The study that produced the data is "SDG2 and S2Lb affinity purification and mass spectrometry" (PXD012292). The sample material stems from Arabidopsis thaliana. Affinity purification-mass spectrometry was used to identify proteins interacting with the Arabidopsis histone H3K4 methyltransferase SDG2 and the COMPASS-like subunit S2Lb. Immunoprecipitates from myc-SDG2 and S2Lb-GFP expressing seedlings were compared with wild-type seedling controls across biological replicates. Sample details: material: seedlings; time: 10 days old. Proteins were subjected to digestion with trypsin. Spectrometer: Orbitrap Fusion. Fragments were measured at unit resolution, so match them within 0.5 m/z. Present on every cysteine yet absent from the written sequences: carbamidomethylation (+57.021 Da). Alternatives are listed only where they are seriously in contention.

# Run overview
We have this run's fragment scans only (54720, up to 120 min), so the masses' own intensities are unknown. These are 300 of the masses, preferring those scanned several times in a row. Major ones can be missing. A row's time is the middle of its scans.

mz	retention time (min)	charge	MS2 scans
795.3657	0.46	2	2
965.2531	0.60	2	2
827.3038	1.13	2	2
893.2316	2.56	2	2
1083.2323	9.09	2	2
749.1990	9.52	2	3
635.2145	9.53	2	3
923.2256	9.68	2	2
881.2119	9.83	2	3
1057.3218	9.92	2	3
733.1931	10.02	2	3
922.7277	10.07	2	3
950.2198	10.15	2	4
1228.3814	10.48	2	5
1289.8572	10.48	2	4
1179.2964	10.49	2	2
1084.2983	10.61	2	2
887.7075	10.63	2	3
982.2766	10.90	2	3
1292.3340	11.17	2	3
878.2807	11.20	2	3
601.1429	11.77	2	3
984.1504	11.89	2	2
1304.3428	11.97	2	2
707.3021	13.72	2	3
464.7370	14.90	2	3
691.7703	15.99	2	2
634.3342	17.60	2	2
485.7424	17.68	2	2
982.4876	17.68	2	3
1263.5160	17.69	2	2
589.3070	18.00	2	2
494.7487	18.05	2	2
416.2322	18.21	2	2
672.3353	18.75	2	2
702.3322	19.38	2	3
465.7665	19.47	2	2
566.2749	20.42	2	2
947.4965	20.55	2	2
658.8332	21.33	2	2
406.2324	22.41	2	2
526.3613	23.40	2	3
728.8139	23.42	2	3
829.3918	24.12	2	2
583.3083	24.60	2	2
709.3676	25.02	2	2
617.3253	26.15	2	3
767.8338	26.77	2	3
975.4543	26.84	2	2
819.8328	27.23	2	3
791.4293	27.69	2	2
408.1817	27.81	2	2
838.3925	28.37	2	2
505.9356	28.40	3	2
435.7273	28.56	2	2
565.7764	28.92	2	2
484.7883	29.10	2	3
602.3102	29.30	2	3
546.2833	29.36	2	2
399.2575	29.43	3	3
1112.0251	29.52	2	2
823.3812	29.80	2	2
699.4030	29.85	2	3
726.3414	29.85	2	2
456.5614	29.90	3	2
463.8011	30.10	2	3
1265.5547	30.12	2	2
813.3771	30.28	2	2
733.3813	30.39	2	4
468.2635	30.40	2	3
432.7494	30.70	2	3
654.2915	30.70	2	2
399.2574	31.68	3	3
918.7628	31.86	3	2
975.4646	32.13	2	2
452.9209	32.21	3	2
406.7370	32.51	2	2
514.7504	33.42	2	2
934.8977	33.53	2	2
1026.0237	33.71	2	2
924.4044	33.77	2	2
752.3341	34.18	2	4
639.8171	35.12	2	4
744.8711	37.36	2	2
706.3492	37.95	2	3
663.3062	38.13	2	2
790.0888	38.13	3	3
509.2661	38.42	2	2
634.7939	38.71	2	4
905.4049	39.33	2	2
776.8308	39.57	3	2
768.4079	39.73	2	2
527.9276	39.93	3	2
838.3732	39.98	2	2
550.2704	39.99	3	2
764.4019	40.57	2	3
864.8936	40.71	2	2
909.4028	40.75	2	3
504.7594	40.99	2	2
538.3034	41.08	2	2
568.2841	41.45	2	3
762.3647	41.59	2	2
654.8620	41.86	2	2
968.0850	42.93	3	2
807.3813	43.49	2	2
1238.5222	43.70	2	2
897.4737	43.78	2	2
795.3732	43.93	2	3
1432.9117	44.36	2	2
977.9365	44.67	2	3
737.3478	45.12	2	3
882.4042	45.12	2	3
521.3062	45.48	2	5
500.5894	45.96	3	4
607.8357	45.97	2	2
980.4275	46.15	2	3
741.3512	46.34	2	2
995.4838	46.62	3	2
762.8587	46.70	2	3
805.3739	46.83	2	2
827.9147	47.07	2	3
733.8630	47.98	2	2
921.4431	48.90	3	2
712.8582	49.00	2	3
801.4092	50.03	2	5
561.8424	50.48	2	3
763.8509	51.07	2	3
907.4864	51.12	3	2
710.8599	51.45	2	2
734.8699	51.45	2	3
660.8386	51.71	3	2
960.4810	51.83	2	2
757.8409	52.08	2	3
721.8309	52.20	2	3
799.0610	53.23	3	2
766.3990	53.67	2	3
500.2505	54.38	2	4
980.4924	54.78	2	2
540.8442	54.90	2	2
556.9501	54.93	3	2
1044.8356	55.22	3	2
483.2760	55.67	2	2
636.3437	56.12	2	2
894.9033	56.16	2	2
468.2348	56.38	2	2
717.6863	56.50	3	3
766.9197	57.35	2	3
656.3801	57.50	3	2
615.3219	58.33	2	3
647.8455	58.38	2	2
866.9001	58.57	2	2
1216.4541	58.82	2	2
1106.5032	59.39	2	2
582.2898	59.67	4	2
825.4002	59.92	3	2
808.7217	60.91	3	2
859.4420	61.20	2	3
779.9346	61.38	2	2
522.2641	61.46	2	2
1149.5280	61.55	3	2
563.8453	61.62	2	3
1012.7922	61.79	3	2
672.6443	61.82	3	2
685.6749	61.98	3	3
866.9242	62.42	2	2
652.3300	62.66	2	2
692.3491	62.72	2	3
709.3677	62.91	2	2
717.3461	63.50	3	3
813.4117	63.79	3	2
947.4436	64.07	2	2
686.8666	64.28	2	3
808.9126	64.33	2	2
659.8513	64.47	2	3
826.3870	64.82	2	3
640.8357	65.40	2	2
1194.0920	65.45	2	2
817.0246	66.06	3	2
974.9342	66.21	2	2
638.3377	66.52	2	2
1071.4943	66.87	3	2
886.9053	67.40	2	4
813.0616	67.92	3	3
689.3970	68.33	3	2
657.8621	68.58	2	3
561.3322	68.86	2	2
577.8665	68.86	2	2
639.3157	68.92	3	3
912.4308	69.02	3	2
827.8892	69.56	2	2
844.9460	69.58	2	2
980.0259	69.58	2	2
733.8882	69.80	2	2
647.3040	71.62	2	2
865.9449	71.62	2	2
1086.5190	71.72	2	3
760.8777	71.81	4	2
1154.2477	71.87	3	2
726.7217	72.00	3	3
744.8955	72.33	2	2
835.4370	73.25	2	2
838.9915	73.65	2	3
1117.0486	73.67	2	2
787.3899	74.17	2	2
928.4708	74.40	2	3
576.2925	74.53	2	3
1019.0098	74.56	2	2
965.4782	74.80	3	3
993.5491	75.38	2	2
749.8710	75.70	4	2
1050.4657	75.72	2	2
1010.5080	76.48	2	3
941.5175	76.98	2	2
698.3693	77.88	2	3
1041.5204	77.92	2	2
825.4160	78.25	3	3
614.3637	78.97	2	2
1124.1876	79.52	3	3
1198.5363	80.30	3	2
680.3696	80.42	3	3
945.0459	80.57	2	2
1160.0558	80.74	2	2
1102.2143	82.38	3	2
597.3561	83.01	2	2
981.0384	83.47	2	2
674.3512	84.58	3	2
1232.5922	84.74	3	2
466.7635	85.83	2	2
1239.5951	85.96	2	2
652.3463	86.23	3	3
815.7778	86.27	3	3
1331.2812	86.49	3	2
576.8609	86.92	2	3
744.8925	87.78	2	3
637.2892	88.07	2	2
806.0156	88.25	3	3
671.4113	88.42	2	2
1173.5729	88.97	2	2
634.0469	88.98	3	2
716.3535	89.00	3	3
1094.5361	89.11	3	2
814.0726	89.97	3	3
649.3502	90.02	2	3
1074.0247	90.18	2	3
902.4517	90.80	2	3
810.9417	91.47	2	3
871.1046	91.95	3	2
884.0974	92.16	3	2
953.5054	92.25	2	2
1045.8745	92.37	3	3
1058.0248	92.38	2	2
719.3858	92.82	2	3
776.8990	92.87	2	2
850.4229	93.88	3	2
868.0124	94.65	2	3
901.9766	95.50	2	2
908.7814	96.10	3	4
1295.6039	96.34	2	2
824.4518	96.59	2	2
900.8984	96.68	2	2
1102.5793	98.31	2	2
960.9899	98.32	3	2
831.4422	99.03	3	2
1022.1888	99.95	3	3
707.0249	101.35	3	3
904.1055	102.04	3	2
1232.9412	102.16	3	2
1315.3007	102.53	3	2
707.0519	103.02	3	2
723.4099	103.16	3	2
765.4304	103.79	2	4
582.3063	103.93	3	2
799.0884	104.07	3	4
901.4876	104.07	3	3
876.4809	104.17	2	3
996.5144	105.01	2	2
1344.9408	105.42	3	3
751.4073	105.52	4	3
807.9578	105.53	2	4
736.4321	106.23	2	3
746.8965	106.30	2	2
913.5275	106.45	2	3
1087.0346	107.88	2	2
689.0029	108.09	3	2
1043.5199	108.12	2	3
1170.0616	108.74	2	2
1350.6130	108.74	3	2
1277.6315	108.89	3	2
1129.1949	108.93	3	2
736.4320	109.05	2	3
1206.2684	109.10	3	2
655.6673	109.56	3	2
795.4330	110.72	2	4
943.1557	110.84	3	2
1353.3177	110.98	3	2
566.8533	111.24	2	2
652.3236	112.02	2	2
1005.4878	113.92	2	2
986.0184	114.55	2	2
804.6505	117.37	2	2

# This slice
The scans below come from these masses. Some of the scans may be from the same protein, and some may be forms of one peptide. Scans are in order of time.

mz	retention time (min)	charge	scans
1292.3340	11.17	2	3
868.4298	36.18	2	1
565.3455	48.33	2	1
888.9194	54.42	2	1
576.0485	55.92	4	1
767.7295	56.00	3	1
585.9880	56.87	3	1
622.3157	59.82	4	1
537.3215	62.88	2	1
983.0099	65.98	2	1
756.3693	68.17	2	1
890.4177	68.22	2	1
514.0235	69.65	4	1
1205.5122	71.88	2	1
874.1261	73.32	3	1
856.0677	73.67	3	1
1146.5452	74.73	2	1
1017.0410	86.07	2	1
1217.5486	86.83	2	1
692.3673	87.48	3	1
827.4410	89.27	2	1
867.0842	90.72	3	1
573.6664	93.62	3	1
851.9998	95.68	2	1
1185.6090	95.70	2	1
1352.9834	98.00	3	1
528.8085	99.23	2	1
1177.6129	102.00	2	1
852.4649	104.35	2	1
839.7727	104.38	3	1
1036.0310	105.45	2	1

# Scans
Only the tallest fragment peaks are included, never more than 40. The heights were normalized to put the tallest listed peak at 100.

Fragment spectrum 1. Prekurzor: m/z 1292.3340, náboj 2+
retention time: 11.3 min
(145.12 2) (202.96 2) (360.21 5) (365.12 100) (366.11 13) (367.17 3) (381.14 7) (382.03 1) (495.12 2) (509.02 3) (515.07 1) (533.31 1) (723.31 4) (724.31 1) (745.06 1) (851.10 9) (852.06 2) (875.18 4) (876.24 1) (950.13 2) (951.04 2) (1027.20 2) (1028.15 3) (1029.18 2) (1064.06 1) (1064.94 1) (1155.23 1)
Best hit: unknown

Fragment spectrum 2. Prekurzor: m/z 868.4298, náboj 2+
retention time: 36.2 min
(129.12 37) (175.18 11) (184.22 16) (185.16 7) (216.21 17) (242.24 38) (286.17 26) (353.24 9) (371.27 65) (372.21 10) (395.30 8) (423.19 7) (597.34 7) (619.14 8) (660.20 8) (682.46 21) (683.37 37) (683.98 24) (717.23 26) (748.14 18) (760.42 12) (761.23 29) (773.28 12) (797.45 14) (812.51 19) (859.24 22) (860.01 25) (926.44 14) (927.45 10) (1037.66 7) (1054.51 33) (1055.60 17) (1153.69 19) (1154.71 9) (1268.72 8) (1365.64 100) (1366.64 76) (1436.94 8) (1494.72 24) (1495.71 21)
Best hit: IKEPDVQEDSSSFVR (99%)
From: Nodulin/glutamine synthase-like protein (NODGS, F4J9A0)
Fragment assignments: y1 +R 175.18, y7 797.45, y8 +E 926.44, y9 +Q 1054.51, y10 +V 1153.69, y11 +D 1268.72, y12 +P 1365.64, y12²⁺ 683.37, y13 +E 1494.72, y13²⁺ 748.14, b2 +IK 242.24, b3 +E 371.27, b3-H2O 353.24, b6 or y6 682.46, p-H2O²⁺ 859.24, b3 isotope 372.21, y8 isotope 927.45, y9 isotope 1055.60, y10 isotope 1154.71, y12 isotope 1366.64, y13 isotope 1495.71

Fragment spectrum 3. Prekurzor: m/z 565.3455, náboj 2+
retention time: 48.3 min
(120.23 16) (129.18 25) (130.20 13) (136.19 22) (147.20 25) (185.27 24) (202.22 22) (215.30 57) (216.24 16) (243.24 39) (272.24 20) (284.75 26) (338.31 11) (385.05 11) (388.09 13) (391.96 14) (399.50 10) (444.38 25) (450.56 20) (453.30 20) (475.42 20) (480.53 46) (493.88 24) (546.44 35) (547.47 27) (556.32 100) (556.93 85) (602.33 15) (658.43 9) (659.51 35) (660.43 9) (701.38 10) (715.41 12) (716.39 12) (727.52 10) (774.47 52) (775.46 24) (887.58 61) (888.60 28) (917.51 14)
Best hit: ELLDLASIKK (99%)
From: Nodulin/glutamine synthase-like protein (NODGS, F4J9A0)
Fragment assignments: y1 +K 147.20, y4 +SIK 475.42, y5 +A 546.44, y6 +L 659.51, y7 +D 774.47, y7²⁺ 388.09, y8 +L 887.58, y8²⁺ 444.38, b2 +EL 243.24, y1-H2O 129.18, b3-H2O 338.31, b4-H2O 453.30, a2 215.30, p-H2O²⁺ 556.32, y6 isotope 660.43, y7 isotope 775.46, y8 isotope 888.60

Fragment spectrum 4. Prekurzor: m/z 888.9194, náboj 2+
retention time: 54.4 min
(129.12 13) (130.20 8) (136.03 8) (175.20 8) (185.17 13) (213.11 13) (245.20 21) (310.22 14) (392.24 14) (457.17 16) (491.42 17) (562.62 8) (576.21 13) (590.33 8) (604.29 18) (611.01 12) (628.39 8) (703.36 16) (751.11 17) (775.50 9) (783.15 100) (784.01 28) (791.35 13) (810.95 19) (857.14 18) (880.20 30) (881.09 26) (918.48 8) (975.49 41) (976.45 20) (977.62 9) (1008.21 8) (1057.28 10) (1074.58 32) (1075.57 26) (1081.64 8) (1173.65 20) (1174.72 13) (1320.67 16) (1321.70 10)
Best hit: (+26.02)-DAPM(+15.99)FVVGVNEHEYK (75%) or (+26.02)-DAP(+15.99)MFVVGVNEHEYK (10%)
Same sequence; the site is what is uncertain.
From: Glyceraldehyde-3-phosphate dehydrogenase GAPC2, cytosolic (GAPC2, Q9FX54) (or a close relative)
Fragment assignments, taking the likeliest candidate: y7 918.48, y8 +G 975.49, y9 +V 1074.58, y10 +V 1173.65, y11 +F 1320.67, y13²⁺ +PM(+15.99) 783.15, b2 +(+26.02)-DA 213.11, b4 +PM(+15.99) 457.17, b5 +F 604.29, b6 +V 703.36, y1-H2O 129.12, a2 185.17, y2 or b3 310.22, y4 or a5 576.21, p-H2O²⁺ 880.20, imm. Y 136.03, y8 isotope 976.45, y9 isotope 1075.57, y10 isotope 1174.72, y11 isotope 1321.70

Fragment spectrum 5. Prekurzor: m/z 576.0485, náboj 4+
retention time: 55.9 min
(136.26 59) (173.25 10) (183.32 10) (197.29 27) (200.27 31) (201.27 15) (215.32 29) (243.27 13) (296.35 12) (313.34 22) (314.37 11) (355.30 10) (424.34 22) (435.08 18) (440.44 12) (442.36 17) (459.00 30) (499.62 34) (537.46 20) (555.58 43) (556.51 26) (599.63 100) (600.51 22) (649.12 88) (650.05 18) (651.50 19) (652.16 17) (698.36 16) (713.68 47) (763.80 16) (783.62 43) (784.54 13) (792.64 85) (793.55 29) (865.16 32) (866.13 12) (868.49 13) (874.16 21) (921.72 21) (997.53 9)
Best hit: EIAQLYGTEVSLEAVEEHRK (99%)
From: Nodulin/glutamine synthase-like protein (NODGS, F4J9A0)
Fragment assignments: y3 +HRK 440.44, y5 +EE 698.36, y7 +AV 868.49, y7²⁺ 435.08, y8 +E 997.53, y8²⁺ 499.62, y10²⁺ +SL 599.63, y11²⁺ +V 649.12, y12²⁺ +E 713.68, y13²⁺ +T 763.80, y14²⁺ +G 792.64, y15²⁺ +Y 874.16, b2 +EI 243.27, b4 +AQ 442.36, y14-H2O²⁺ 783.62, y15-H2O²⁺ 865.16, b4-H2O 424.34, imm. Y 136.26

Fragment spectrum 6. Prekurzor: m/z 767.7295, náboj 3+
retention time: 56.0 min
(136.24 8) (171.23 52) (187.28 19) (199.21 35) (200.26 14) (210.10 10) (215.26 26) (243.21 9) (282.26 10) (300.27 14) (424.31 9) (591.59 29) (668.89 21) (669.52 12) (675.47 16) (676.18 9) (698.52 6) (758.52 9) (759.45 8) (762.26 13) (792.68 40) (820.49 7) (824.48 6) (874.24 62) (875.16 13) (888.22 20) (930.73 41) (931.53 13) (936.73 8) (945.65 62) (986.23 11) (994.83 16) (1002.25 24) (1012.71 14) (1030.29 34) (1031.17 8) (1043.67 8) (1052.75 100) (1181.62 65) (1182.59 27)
Same neutral mass as scan 5, in a different charge state and at about the same time. The peaks in common include that scan's b2, y5, y14²⁺ and y15²⁺.
Best hit: EIAQLYGTEVSLEAVEEHRK (90%)
From: Nodulin/glutamine synthase-like protein (NODGS, F4J9A0)
Fragment assignments: y5 698.52, y14²⁺ 792.68, y15²⁺ +Y 874.24, y16²⁺ +L 930.73, y17²⁺ +Q 994.83, y18²⁺ +A 1030.29, b2 +EI 243.21, b4-H2O 424.31, a2 215.26, imm. Y 136.24

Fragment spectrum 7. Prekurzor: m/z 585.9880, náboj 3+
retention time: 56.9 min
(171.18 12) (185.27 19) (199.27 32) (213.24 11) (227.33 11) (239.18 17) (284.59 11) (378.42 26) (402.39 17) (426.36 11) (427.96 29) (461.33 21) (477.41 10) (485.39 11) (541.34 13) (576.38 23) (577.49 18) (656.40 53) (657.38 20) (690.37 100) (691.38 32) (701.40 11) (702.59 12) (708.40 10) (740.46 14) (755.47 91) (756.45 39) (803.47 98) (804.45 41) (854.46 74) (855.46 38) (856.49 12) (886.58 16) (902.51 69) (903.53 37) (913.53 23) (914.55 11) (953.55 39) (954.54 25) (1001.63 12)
Best hit: KDSPLDVVVINDTGGVK (99%)
From: Glyceraldehyde-3-phosphate dehydrogenase GAPA2, chloroplastic (GAPA2, Q9LPW0)
Fragment assignments: y5 461.33, y6 +D 576.38, y7 +N 690.37, y8 +I 803.47, y8²⁺ 402.39, y9 +V 902.51, y10 +V 1001.63, b5 541.34, b6 +D 656.40, b7 +V 755.47, b7²⁺ 378.42, b8 +V 854.46, b8²⁺ 427.96, b9 +V 953.55, b9²⁺ 477.41, b6 isotope 657.38, y7 isotope 691.38, b7 isotope 756.45, y8 isotope 804.45, b8 isotope 855.46, y9 isotope 903.53, b9 isotope 954.54

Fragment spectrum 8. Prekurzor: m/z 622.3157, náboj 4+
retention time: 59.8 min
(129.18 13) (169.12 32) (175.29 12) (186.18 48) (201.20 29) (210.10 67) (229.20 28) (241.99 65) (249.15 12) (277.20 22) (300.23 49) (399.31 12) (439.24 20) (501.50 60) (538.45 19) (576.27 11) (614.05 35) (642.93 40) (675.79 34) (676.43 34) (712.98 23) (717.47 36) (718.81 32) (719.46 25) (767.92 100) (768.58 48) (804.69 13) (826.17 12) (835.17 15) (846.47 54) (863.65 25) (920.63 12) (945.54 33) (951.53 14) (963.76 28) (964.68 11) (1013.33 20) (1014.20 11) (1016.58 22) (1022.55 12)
Best hit: GQFEVSLGHTIASHAADNLVYTR (99%)
From: Nodulin/glutamine synthase-like protein (NODGS, F4J9A0)
Fragment assignments: y1 +R 175.29, y3 +YT 439.24, y4 +V 538.45, y8 951.53, y9 +A 1022.55, y15²⁺ 835.17, y16²⁺ +G 863.65, y17³⁺ +L 614.05, y18²⁺ +S 963.76, y18³⁺ 642.93, y19²⁺ +V 1013.33, y19³⁺ 675.79, y20³⁺ +E 718.81, y21³⁺ +F 767.92, b2 +GQ 186.18, b15²⁺ 768.58, y15-H2O²⁺ 826.17, y16³⁺ or b11-H2O²⁺ 576.27

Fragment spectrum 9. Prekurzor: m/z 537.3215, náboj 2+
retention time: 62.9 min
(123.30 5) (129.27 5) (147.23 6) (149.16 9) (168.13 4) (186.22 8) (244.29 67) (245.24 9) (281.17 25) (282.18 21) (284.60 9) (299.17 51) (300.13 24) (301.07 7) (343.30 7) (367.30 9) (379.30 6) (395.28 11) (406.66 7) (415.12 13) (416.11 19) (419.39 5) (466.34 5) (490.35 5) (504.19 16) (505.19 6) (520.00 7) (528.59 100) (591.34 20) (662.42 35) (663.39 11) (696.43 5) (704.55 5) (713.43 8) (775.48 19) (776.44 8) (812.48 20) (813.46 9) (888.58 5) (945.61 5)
Best hit: QGLLATFVPK (99%)
From: Nodulin/glutamine synthase-like protein (NODGS, F4J9A0)
Fragment assignments: y1 +K 147.23, y2 +P 244.29, y3 +V 343.30, y4 +F 490.35, y5 +T 591.34, y6 +A 662.42, y7 +L 775.48, y8 +L 888.58, y9 +G 945.61, b2 +QG 186.22, b3 +L 299.17, y1-H2O 129.27, y7-H2O²⁺ 379.30, b2-H2O 168.13, b3-H2O 281.17, b4-NH3 395.28, b5-NH3 466.34, b7-H2O 713.43, b8-H2O 812.48, p-H2O²⁺ 528.59, y6 isotope 663.39, y7 isotope 776.44

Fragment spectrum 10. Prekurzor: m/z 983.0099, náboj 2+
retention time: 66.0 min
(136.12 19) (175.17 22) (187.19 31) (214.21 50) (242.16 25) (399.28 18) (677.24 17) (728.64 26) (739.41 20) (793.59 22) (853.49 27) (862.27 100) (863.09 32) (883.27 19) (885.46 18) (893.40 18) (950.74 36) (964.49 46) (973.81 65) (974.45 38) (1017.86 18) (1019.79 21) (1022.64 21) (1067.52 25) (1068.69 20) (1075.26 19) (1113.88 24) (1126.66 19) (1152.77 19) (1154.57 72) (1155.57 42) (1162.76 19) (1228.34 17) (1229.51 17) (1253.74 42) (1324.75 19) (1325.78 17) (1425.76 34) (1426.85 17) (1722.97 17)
Best hit: QIPSITAVSSGAIASDYQR selected as M+1 (90%)
From: Diphthine--ammonia ligase (At3g04480, F4J3Q1)
Fragment assignments: y1 +R 175.17, y6 739.41, y10 1067.52, y11 +S 1154.57, y12 +V 1253.74, y13 +A 1324.75, y14 +T 1425.76, y17 +PSI 1722.97, y17²⁺ 862.27, b2 +QI 242.16, b8-NH3 793.59, a2 214.21, p-H2O²⁺ 973.81, p-NH3²⁺ 974.45, imm. Y 136.12, y10 isotope 1068.69, y11 isotope 1155.57, y13 isotope 1325.78, y14 isotope 1426.85

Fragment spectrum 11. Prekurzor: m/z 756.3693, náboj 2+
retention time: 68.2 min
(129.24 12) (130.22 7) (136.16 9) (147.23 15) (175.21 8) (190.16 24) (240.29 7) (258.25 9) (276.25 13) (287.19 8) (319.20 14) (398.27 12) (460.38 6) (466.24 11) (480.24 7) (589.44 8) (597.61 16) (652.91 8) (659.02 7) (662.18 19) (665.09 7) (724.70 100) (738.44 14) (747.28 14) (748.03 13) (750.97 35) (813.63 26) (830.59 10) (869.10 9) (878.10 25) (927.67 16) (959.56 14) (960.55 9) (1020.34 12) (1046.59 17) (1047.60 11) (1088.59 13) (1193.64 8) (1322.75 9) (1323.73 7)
Best hit: (+42.01)-M(+15.99)EFSELKEAIEK (99%)
From: Nodulin/glutamine synthase-like protein (NODGS, F4J9A0)
Fragment assignments: y1 +K 147.23, y2 +E 276.25, y4 +AI 460.38, y5 +E 589.44, y7 +LK 830.59, y8 +E 959.56, y8²⁺ 480.24, y9 +S 1046.59, y10 +F 1193.64, y10²⁺ 597.61, y11 +E 1322.75, y11²⁺ 662.18, b1 +(+42.01)-M(+15.99) 190.16, b2 +E 319.20, b3 +F 466.24, y1-H2O 129.24, y2-H2O 258.25, y7-NH3 813.63, y11-H2O²⁺ 652.91, p-H2O²⁺ 747.28, y8 isotope 960.55, y9 isotope 1047.60, y11 isotope 1323.73

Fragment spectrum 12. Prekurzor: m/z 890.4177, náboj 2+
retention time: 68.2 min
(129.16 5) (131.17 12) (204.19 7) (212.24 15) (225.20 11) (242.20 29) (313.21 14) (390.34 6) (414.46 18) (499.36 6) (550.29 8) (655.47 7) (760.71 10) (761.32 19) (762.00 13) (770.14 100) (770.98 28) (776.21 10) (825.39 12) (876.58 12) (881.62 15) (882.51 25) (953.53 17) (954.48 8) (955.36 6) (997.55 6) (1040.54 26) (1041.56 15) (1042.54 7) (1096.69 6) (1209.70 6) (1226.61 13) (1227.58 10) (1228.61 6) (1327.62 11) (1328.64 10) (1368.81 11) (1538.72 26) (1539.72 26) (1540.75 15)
Best hit: IQPNTWSGAFQCWGK (99%)
From: Nodulin/glutamine synthase-like protein (NODGS, F4J9A0)
Fragment assignments: y2 +GK 204.19, y3 +W 390.34, y4 +C 550.29, y6 +FQ 825.39, y8 +GA 953.53, y9 +S 1040.54, y10 +W 1226.61, y11 +T 1327.62, y13 +PN 1538.72, y13²⁺ 770.14, b2 +IQ 242.20, y1-H2O 129.16, y10-NH3 1209.70, y11-H2O²⁺ 655.47, b2-NH3 225.20, p-H2O²⁺ 881.62, y8 isotope 954.48, y9 isotope 1041.56, y10 isotope 1227.58, y11 isotope 1328.64, y13 isotope 1539.72

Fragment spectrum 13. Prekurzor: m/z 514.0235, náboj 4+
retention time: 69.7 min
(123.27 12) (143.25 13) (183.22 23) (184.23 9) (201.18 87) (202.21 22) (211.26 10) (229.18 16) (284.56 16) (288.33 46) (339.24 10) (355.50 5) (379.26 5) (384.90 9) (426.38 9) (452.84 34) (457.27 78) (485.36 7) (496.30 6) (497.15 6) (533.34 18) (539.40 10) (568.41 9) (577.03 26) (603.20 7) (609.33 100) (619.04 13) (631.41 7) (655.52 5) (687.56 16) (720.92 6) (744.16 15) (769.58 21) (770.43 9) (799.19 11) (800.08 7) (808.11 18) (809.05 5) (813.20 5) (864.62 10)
Best hit: DLPLQIHTGFGDKDLDLR (99%)
From: Nodulin/glutamine synthase-like protein (NODGS, F4J9A0)
Fragment assignments: y2 +LR 288.33, y5 +DLD 631.41, y10²⁺ 568.41, y10³⁺ 379.26, y11²⁺ +T 619.04, y12²⁺ +H 687.56, y13²⁺ +I 744.16, y13³⁺ 496.30, y14²⁺ +Q 808.11, y15²⁺ +L 864.62, y15³⁺ 577.03, y16³⁺ +P 609.33, b2 +DL 229.18, b14²⁺ 769.58, a2 201.18

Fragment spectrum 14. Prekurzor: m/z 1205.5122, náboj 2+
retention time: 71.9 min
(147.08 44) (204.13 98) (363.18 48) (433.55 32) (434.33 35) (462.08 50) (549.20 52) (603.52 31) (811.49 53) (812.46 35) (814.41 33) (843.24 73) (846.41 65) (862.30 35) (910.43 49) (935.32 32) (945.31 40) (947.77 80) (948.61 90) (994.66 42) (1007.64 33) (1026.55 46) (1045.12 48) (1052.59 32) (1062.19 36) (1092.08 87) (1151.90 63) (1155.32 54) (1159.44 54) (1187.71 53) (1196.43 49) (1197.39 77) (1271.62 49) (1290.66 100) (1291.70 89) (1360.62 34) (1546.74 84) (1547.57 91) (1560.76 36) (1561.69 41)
Best hit: CSDVSSTIDSSLTM(+15.99)VMGDDM(+15.99)VK (55%) or CSDVSSTIDSSLTM(+15.99)VM(+15.99)GDDMVK (35%)
Same sequence; the site is what is uncertain.
From: Glyceraldehyde-3-phosphate dehydrogenase GAPA2, chloroplastic (GAPA2, Q9LPW0)
Fragment assignments, taking the likeliest candidate: y1 +K 147.08, y7 811.49, y8 +V 910.43, y11 +LTM(+15.99) 1271.62, y14 +DSS 1560.76, b3 +CSD 363.18, b4 +V 462.08, b5 +S 549.20, b10 1052.59, p-H2O²⁺ 1196.43, y7 isotope 812.46, y14 isotope 1561.69

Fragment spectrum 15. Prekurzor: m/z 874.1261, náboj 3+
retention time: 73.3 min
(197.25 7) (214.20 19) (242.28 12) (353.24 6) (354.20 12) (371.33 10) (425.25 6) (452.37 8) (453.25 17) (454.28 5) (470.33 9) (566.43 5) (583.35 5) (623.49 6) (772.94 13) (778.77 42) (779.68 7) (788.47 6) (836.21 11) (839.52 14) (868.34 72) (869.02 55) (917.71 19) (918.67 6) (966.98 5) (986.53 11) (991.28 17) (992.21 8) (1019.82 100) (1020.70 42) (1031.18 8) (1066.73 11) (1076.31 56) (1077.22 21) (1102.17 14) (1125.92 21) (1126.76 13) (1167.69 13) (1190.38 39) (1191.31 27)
Best hit: QIEVLGFYDPLQGKEDADRVSLK (90%)
From: Small ribosomal subunit protein bS16cy (RPS16-1, O65686)
Fragment assignments: y7 788.47, y14²⁺ 778.77, y15²⁺ +D 836.21, y16²⁺ +Y 917.71, y17²⁺ +F 991.28, y18²⁺ +G 1019.82, y19²⁺ +L 1076.31, y20²⁺ +V 1125.92, y21²⁺ +E 1190.38, b3 +QIE 371.33, b4 +V 470.33, b5 +L 583.35, b3-H2O 353.24, b3-NH3 354.20, b4-NH3 453.25, b5-NH3 566.43, b6-NH3 623.49, a2 214.20, b2 or y2-H2O 242.28, p-H2O³⁺ 868.34, b4-NH3 isotope 454.28

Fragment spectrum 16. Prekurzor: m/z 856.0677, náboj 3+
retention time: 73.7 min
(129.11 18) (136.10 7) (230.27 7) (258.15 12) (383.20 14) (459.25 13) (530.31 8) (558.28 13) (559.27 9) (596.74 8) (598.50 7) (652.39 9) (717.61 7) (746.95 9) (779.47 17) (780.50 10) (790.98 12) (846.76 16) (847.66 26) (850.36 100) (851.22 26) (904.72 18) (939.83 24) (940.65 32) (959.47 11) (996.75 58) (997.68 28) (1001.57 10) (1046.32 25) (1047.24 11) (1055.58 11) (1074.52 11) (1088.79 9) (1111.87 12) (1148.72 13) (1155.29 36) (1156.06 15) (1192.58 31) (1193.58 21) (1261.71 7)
Best hit: QESMVLADMQLKPGEAWGYCPR (99%)
From: Nodulin/glutamine synthase-like protein (NODGS, F4J9A0)
Fragment assignments: y5 652.39, y10 1192.58, y10²⁺ 596.74, y12²⁺ +LK 717.61, y14²⁺ +MQ 846.76, y15²⁺ +D 904.72, y16²⁺ +A 939.83, y17²⁺ +L 996.75, y18²⁺ +V 1046.32, y19²⁺ +M 1111.87, y20²⁺ +S 1155.29, b2 +QE 258.15, b4-NH3 459.25, b5-NH3 558.28, a2 230.27, p-H2O³⁺ 850.36, imm. Y 136.10, y10 isotope 1193.58

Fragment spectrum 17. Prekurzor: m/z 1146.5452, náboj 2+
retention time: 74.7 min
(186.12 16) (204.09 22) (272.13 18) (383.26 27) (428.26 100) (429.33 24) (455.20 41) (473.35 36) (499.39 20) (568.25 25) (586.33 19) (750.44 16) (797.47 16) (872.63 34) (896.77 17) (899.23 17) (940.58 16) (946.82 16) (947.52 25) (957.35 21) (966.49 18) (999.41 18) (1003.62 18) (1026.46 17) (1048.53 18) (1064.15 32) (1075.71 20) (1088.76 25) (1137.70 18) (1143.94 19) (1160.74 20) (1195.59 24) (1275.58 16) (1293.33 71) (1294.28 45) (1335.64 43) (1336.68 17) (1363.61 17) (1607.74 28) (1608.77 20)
Best hit: unassigned

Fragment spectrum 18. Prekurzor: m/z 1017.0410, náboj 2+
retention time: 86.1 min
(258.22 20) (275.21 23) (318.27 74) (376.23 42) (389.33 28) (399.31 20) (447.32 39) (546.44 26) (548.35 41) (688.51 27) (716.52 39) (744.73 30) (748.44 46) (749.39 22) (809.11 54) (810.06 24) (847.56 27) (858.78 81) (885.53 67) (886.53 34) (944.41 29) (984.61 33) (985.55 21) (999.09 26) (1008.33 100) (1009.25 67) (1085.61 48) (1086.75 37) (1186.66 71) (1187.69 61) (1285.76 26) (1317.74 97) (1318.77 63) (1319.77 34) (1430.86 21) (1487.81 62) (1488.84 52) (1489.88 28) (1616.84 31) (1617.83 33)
Best hit: FGIVEGLMTTVHSITATQK (99%)
From: Glyceraldehyde-3-phosphate dehydrogenase GAPC2, cytosolic (GAPC2, Q9FX54) (or a close relative)
Fragment assignments: y2 +QK 275.21, y3 +T 376.23, y4 +A 447.32, y5 +T 548.35, y7 +SI 748.44, y8 +H 885.53, y9 +V 984.61, y10 +T 1085.61, y11 +T 1186.66, y12 +M 1317.74, y13 +L 1430.86, y14 +G 1487.81, y14²⁺ 744.73, y15 +E 1616.84, y15²⁺ 809.11, y16²⁺ +V 858.78, b3 +FGI 318.27, b5 +VE 546.44, b7 +GL 716.52, b8 +M 847.56, b12 1285.76, y2-NH3 258.22, b4-H2O 399.31, a4 389.33, a7 688.51, p-H2O²⁺ 1008.33, y7 isotope 749.39, y8 isotope 886.53, y9 isotope 985.55, y10 isotope 1086.75, y11 isotope 1187.69, y12 isotope 1318.77, y14 isotope 1488.84, y15 isotope 1617.83

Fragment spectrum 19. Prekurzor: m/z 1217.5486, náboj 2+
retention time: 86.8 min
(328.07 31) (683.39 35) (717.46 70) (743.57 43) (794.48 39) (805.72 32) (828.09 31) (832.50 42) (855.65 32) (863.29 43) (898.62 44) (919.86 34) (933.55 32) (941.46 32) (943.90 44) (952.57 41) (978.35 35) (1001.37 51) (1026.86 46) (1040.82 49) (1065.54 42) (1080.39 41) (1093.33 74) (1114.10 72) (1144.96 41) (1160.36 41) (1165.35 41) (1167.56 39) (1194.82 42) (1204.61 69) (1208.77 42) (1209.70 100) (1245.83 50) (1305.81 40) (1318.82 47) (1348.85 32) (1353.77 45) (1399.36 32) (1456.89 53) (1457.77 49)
Best hit: NGVGLTFASMGMTSFTDGPAEESK (90%)
From: Nodulin/glutamine synthase-like protein (NODGS, F4J9A0)
Fragment assignments: y7 717.46, y8 +D 832.50, y9 +T 933.55, y10 +F 1080.39, y11 +S 1167.56, y14 +GMT 1456.89, y15²⁺ +M 794.48, b4 328.07, b10 978.35, b8-NH3 743.57, p-H2O²⁺ 1208.77, y14 isotope 1457.77

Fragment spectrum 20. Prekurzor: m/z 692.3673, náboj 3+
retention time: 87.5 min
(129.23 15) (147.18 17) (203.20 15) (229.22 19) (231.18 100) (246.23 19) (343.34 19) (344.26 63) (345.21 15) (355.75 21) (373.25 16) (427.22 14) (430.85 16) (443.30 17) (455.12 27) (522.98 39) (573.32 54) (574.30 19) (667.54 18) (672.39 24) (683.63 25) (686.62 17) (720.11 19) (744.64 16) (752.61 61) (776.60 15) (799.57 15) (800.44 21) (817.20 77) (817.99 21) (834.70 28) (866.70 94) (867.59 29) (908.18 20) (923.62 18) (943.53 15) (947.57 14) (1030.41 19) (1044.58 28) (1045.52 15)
Best hit: (+26.02)-FGIVEGLM(+15.99)TTVHSITATQK (35%)
From: Glyceraldehyde-3-phosphate dehydrogenase GAPC2, cytosolic (GAPC2, Q9FX54) (or a close relative), if the peptide is right
Fragment assignments: y1 +K 147.18, y12²⁺ 667.54, y14²⁺ +GL 752.61, y15²⁺ +E 817.20, y16²⁺ +V 866.70, b2 +(+26.02)-FG 231.18, b3 +I 344.26, b4 +V 443.30, a2 203.20, p-H2O³⁺ 686.62

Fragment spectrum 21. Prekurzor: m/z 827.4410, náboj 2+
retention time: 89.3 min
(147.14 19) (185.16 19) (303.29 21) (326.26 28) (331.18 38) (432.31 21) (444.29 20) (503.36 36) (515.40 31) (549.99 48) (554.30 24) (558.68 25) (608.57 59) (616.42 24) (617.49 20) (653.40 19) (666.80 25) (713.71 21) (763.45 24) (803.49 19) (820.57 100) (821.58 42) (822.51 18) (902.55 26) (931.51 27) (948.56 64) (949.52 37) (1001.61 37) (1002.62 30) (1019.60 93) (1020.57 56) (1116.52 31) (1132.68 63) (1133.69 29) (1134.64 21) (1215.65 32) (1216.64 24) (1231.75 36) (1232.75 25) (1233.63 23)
Compared with scan 7, this peptide measures about 102.07 Da lighter. Recurring here: that scan's y8, y9 and y10. Shifted by that mass: that scan's b6 to 554.30 (b5 here), b7 to 653.40 (b6 here).
Best hit: (+26.02)-DSPLDVVVINDTGGVK (80%)
From: Glyceraldehyde-3-phosphate dehydrogenase GAPA2, chloroplastic (GAPA2, Q9LPW0), if the peptide is right
Fragment assignments: y1 +K 147.14, y3 +GV 303.29, y8 803.49, y9 +V 902.55, y10 +V 1001.61, y12 +DV 1215.65, y12²⁺ 608.57, y14²⁺ +PL 713.71, b3 +(+26.02)-DSP 326.26, b5 +LD 554.30, b6 +V 653.40, y5-NH3 444.29, y12 isotope 1216.64

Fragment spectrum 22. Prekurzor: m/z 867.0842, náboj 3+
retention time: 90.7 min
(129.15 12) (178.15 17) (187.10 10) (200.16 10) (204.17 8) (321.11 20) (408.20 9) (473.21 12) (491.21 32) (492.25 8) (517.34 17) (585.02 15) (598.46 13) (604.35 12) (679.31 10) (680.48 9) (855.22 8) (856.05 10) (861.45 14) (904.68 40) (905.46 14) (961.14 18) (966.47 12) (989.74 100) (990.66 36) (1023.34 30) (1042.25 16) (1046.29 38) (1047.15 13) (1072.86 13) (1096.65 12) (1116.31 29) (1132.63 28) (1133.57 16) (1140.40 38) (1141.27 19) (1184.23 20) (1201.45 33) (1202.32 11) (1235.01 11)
Best hit: (+42.01)-YDSTLGIFDADVKPSGDSALSVDGK (35%)
From: Glyceraldehyde-3-phosphate dehydrogenase GAPA2, chloroplastic (GAPA2, Q9LPW0), if the peptide is right
Fragment assignments: y2 +GK 204.17, y12 1132.63, y18²⁺ 904.68, y19²⁺ +I 961.14, y20²⁺ +G 989.74, y21²⁺ +L 1046.29, y22²⁺ +T 1096.65, y23²⁺ +S 1140.40, b2 +(+42.01)-YD 321.11, b3 +S 408.20, b6 +TLG 679.31, b16²⁺ 855.22, y1-H2O 129.15, y2-NH3 187.10, b4-H2O 491.21, b5-H2O 604.35, a1 178.15, p-H2O³⁺ 861.45, b4-H2O isotope 492.25, y12 isotope 1133.57

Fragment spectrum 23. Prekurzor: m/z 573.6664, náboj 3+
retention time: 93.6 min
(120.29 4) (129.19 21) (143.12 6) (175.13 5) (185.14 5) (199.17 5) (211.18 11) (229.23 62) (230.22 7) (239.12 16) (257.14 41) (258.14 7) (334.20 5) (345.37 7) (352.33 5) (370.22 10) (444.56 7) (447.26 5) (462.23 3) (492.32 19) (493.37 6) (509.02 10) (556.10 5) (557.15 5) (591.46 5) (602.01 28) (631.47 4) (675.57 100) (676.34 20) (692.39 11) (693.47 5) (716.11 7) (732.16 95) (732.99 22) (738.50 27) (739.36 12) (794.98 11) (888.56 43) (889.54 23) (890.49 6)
Best hit: (+42.01)-TLLFGEKPVTVFGIR (85%)
From: Glyceraldehyde-3-phosphate dehydrogenase GAPC2, cytosolic (GAPC2, Q9FX54) (or a close relative)
Fragment assignments: y1 +R 175.13, y3 +GI 345.37, y4 +F 492.32, y5 +V 591.46, y6 +T 692.39, y8 +PV 888.56, y9²⁺ +K 509.02, y11²⁺ +GE 602.01, y12²⁺ +F 675.57, y13²⁺ +L 732.16, b2 +(+42.01)-TL 257.14, b2²⁺ 129.19, b3 +L 370.22, b2-H2O 239.12, a2 229.23, y4 isotope 493.37, y6 isotope 693.47, y8 isotope 889.54

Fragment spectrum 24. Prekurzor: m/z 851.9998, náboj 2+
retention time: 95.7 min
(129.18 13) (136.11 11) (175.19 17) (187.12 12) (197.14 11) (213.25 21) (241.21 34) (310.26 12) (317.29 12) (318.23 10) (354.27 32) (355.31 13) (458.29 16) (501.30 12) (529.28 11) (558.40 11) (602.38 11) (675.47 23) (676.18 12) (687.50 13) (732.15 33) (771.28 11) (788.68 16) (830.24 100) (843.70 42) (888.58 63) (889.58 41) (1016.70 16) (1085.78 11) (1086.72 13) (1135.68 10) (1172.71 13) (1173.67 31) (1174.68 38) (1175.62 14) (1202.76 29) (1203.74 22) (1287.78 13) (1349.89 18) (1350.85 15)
Compared with scan 23, the neutral mass is about 15.99 Da lighter. The peaks in common include scan 23's y1, y8 and y13²⁺. Shifted by that mass: scan 23's b2 to 241.21, b3 to 354.27.
Best hit: (+26.02)-TLLFGEKPVTVFGIR (85%)
From: Glyceraldehyde-3-phosphate dehydrogenase GAPC2, cytosolic (GAPC2, Q9FX54) (or a close relative)
Fragment assignments: y1 +R 175.19, y8 888.58, y9 +K 1016.70, y11 +GE 1202.76, y12 +F 1349.89, y13²⁺ +L 732.15, y14²⁺ +L 788.68, b2 +(+26.02)-TL 241.21, b3 +L 354.27, b4 +F 501.30, b5 +G 558.40, b6 +E 687.50, a2 213.25, y6-NH3 or y12²⁺ 675.47, y8 isotope 889.58, y11 isotope 1203.74, y12 isotope 1350.85

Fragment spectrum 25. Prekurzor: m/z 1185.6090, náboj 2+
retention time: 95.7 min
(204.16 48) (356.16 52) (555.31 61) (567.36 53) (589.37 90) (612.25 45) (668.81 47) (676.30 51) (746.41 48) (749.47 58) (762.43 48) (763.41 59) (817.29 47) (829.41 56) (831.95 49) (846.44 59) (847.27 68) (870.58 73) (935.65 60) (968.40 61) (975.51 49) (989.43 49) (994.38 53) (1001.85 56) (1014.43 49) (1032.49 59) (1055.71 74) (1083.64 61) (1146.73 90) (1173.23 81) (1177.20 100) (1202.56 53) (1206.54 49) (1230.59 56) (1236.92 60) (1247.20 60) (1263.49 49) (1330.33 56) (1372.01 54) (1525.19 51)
Best hit: VEGVGIIGGEEAINWGLSGPM(+15.99)LR (90%)
From: NAD(P)H-quinone oxidoreductase subunit H, chloroplastic (ndhH, P56753)
Fragment assignments: y5 589.37, y6 +S 676.30, y8 +GL 846.44, y9 +W 1032.49, y10 +N 1146.73, b6 555.31

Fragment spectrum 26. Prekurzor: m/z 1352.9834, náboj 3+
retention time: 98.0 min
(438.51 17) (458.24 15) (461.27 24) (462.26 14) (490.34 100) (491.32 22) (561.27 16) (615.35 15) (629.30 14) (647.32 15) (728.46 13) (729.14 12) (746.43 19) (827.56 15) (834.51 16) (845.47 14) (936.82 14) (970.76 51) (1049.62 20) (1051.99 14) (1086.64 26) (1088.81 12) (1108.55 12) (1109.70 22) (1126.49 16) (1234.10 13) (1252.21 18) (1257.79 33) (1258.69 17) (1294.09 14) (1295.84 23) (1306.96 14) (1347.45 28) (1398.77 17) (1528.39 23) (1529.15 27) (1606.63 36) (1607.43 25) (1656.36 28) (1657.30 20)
Best hit: GDIPTYVVGVNAELYSHEDTIISNASCTTN(+0.98)CLAPFVK (25%) or GDIPTYVVGVNAELYSHEDTIISN(+0.98)ASCTTNCLAPFVK (10%) or GDIPTYVVGVNAELYSHEDTIISNASCTTNCLAPFVK selected as M+1 (10%) or GDIPTYVVGVN(+0.98)AELYSHEDTIISNASCTTNCLAPFVK (10%)
From: Glyceraldehyde-3-phosphate dehydrogenase GAPA2, chloroplastic (GAPA2, Q9LPW0), if the peptide is right
Fragment assignments, taking the likeliest candidate: y4 490.34, y5 +A 561.27, y7 +CL 834.51, y12 1398.77, y27²⁺ 1529.15, y29²⁺ +GV 1606.63, y30²⁺ +V 1656.36, y34³⁺ 1257.79, y35³⁺ +I 1295.84, b6 647.32, b7 +V 746.43, b8 +V 845.47, b6-H2O 629.30, b7-H2O 728.46, b8-H2O 827.56, y4 isotope 491.32

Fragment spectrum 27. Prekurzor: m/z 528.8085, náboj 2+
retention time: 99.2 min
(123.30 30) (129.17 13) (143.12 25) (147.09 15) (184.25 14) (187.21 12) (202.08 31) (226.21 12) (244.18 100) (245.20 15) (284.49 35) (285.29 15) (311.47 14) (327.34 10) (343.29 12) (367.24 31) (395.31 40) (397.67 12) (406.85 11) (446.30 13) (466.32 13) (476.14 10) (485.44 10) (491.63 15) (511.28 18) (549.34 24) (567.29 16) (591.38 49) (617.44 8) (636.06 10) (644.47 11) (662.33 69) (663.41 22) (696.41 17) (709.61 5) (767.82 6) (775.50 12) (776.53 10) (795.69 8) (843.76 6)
Compared with scan 9, this peptide measures about 17.03 Da lighter. The peaks in common include that scan's y1, y2, y3, y5, y6 and y7.
Best hit: (-17.03)-QGLLATFVPK (99%)
From: Nodulin/glutamine synthase-like protein (NODGS, F4J9A0)
Fragment assignments: y1 +K 147.09, y2 +P 244.18, y3 +V 343.29, y5 +TF 591.38, y6 +A 662.33, y7 +L 775.50, b4 395.31, b5 +A 466.32, b6 +T 567.29, y1-H2O 129.17, y2-H2O 226.21, b6-H2O 549.34, b7-H2O 696.41, a4 367.24, y6 isotope 663.41

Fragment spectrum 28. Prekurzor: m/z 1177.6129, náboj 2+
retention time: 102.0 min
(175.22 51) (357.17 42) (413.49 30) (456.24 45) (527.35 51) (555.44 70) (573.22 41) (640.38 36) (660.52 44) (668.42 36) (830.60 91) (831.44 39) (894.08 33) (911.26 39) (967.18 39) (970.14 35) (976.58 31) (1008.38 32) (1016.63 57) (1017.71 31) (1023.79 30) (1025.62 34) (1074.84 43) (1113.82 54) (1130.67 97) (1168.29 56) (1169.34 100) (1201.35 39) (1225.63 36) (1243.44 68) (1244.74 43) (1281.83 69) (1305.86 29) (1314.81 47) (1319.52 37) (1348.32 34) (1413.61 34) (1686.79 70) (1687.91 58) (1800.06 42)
Relative to scan 25, the neutral mass is about 15.99 Da lighter. The peaks in common include that scan's b6. Moved by the same mass: that scan's y5 to 573.22, y6 to 660.52, y8 to 830.60, y9 to 1016.63, y10 to 1130.67.
Best hit: VEGVGIIGGEEAINWGLSGPMLR (99%)
From: NAD(P)H-quinone oxidoreductase subunit H, chloroplastic (ndhH, P56753)
Fragment assignments: y1 +R 175.22, y5 573.22, y6 +S 660.52, y8 +GL 830.60, y9 +W 1016.63, y10 +N 1130.67, y12 +AI 1314.81, y16 1686.79, y17 +I 1800.06, b6 555.44, b7 +I 668.42, y8 isotope 831.44, y9 isotope 1017.71, y16 isotope 1687.91

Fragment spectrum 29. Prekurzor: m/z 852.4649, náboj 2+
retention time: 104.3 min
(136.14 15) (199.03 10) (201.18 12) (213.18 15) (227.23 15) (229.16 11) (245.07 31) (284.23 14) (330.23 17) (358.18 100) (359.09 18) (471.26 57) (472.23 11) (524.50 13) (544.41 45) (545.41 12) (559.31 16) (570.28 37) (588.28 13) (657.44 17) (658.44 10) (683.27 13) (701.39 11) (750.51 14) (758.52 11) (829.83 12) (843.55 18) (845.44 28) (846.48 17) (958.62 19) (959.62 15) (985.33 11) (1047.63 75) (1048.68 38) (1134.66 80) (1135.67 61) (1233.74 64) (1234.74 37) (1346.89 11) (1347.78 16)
Best hit: (+42.01)-SDIIVSPSILSANFAK (40%)
From: Ribulose-5-phosphate-3-epimerase, chloroplastic (RPE, Q9SAU2), if the peptide is right
Fragment assignments: y7 750.51, y10 +PSI 1047.63, y10²⁺ 524.50, y11 +S 1134.66, y12 +V 1233.74, y13 +I 1346.89, b2 +(+42.01)-SD 245.07, b3 +I 358.18, b4 +I 471.26, b5 +V 570.28, b6 +S 657.44, y2-NH3 201.18, y8-H2O 845.44, b2-H2O 227.23, a3 330.23, p-H2O²⁺ 843.55, b3 isotope 359.09, b4 isotope 472.23, y10 isotope 1048.68, y11 isotope 1135.67, y12 isotope 1234.74

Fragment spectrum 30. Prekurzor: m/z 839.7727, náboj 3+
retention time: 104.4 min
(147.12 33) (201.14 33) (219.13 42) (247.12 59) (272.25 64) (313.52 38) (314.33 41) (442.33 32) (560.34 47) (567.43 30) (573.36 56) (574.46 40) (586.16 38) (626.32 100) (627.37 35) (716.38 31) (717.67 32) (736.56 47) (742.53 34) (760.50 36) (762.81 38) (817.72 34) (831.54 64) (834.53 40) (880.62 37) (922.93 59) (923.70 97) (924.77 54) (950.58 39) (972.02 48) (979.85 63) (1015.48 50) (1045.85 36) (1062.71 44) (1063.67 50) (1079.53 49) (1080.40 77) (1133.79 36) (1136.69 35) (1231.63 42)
Best hit: DMIEAISFSNLYAPEHLIINVK (99%)
From: Histidinol dehydrogenase, chloroplastic (HISN8, Q9C5U8)
Fragment assignments: y1 +K 147.12, y9 1062.71, y10 +A 1133.79, y10²⁺ 567.43, y13²⁺ +NLY 762.81, y16²⁺ +SFS 922.93, y17²⁺ +I 979.85, y18²⁺ +A 1015.48, b2 +DM 247.12, b5 +IEA 560.34, b7 +IS 760.50, a2 219.13, b19²⁺ or y19²⁺ 1079.53

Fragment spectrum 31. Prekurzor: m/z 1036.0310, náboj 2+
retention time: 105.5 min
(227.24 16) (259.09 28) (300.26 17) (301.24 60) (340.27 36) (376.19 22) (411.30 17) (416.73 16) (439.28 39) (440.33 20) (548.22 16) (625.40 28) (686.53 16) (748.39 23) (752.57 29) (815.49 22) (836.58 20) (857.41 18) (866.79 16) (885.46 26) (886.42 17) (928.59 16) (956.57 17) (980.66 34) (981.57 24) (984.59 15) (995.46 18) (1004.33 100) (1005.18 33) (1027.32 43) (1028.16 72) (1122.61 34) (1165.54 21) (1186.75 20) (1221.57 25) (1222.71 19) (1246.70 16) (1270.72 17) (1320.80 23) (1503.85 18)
Best hit: no confident match

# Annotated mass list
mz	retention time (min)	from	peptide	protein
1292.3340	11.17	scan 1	no label	-
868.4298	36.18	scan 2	IKEPDVQEDSSSFVR	NODGS
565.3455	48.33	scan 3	ELLDLASIKK	NODGS
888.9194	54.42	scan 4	(+26.02)-DAPM(+15.99)FVVGVNEHEYK (site uncertain)	GAPC2 (or a close relative)
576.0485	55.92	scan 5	EIAQLYGTEVSLEAVEEHRK	NODGS
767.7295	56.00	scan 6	EIAQLYGTEVSLEAVEEHRK	NODGS
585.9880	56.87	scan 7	KDSPLDVVVINDTGGVK	GAPA2
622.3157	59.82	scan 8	GQFEVSLGHTIASHAADNLVYTR	NODGS
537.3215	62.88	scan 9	QGLLATFVPK	NODGS
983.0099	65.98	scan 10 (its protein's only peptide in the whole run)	QIPSITAVSSGAIASDYQR selected as M+1	Diphthine--ammonia ligase (F4J3Q1) (rests on one peptide)
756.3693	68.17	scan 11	(+42.01)-M(+15.99)EFSELKEAIEK	NODGS
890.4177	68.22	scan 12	IQPNTWSGAFQCWGK	NODGS
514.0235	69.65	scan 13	DLPLQIHTGFGDKDLDLR	NODGS
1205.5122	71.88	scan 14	CSDVSSTIDSSLTM(+15.99)VMGDDM(+15.99)VK (site uncertain)	GAPA2
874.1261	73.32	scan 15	QIEVLGFYDPLQGKEDADRVSLK	RPS16-1
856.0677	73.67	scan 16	QESMVLADMQLKPGEAWGYCPR	NODGS
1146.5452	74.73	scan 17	no label	-
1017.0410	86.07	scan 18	FGIVEGLMTTVHSITATQK	GAPC2 (or a close relative)
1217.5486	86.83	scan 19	NGVGLTFASMGMTSFTDGPAEESK	NODGS
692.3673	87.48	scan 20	(+26.02)-FGIVEGLM(+15.99)TTVHSITATQK (only a guess)	GAPC2 (or a close relative), if the peptide is right
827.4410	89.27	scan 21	(+26.02)-DSPLDVVVINDTGGVK (uncertain)	GAPA2, if the peptide is right
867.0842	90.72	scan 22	(+42.01)-YDSTLGIFDADVKPSGDSALSVDGK (only a guess)	GAPA2, if the peptide is right
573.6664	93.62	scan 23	(+42.01)-TLLFGEKPVTVFGIR	GAPC2 (or a close relative)
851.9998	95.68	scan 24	(+26.02)-TLLFGEKPVTVFGIR	GAPC2 (or a close relative)
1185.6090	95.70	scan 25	VEGVGIIGGEEAINWGLSGPM(+15.99)LR	ndhH
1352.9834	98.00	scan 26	GDIPTYVVGVNAELYSHEDTIISNASCTTN(+0.98)CLAPFVK (only a guess)	GAPA2, if the peptide is right
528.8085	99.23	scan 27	(-17.03)-QGLLATFVPK	NODGS
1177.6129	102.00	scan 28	VEGVGIIGGEEAINWGLSGPMLR	ndhH
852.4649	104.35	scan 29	(+42.01)-SDIIVSPSILSANFAK (only a guess)	RPE, if the peptide is right
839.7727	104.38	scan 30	DMIEAISFSNLYAPEHLIINVK	HISN8
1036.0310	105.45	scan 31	no label	-

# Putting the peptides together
- Scans 2, 3, 5, 6, 8, 9, 11, 12, 13, 16, 19 and 27: 10 peptides of Nodulin/glutamine synthase-like protein (NODGS, F4J9A0). These scans cover residues 1-12, 59-78, 237-254, 320-329, 409-423, 450-473, 497-518, 603-625, 635-644 and 711-725 of its 852 residues.
- Scans 4, 18, 23 and 24: 3 peptides of Glyceraldehyde-3-phosphate dehydrogenase GAPC2, cytosolic (GAPC2, Q9FX54). These scans cover residues 70-84, 131-145 and 172-190 of its 338 residues. Each could also come from a close relative. Scan 20 may belong here too.
- Scans 7 and 14: 2 peptides of Glyceraldehyde-3-phosphate dehydrogenase GAPA2, chloroplastic (GAPA2, Q9LPW0). These scans cover residues 87-103 and 351-372 of its 399 residues. Scans 21, 22 and 26 may belong here too.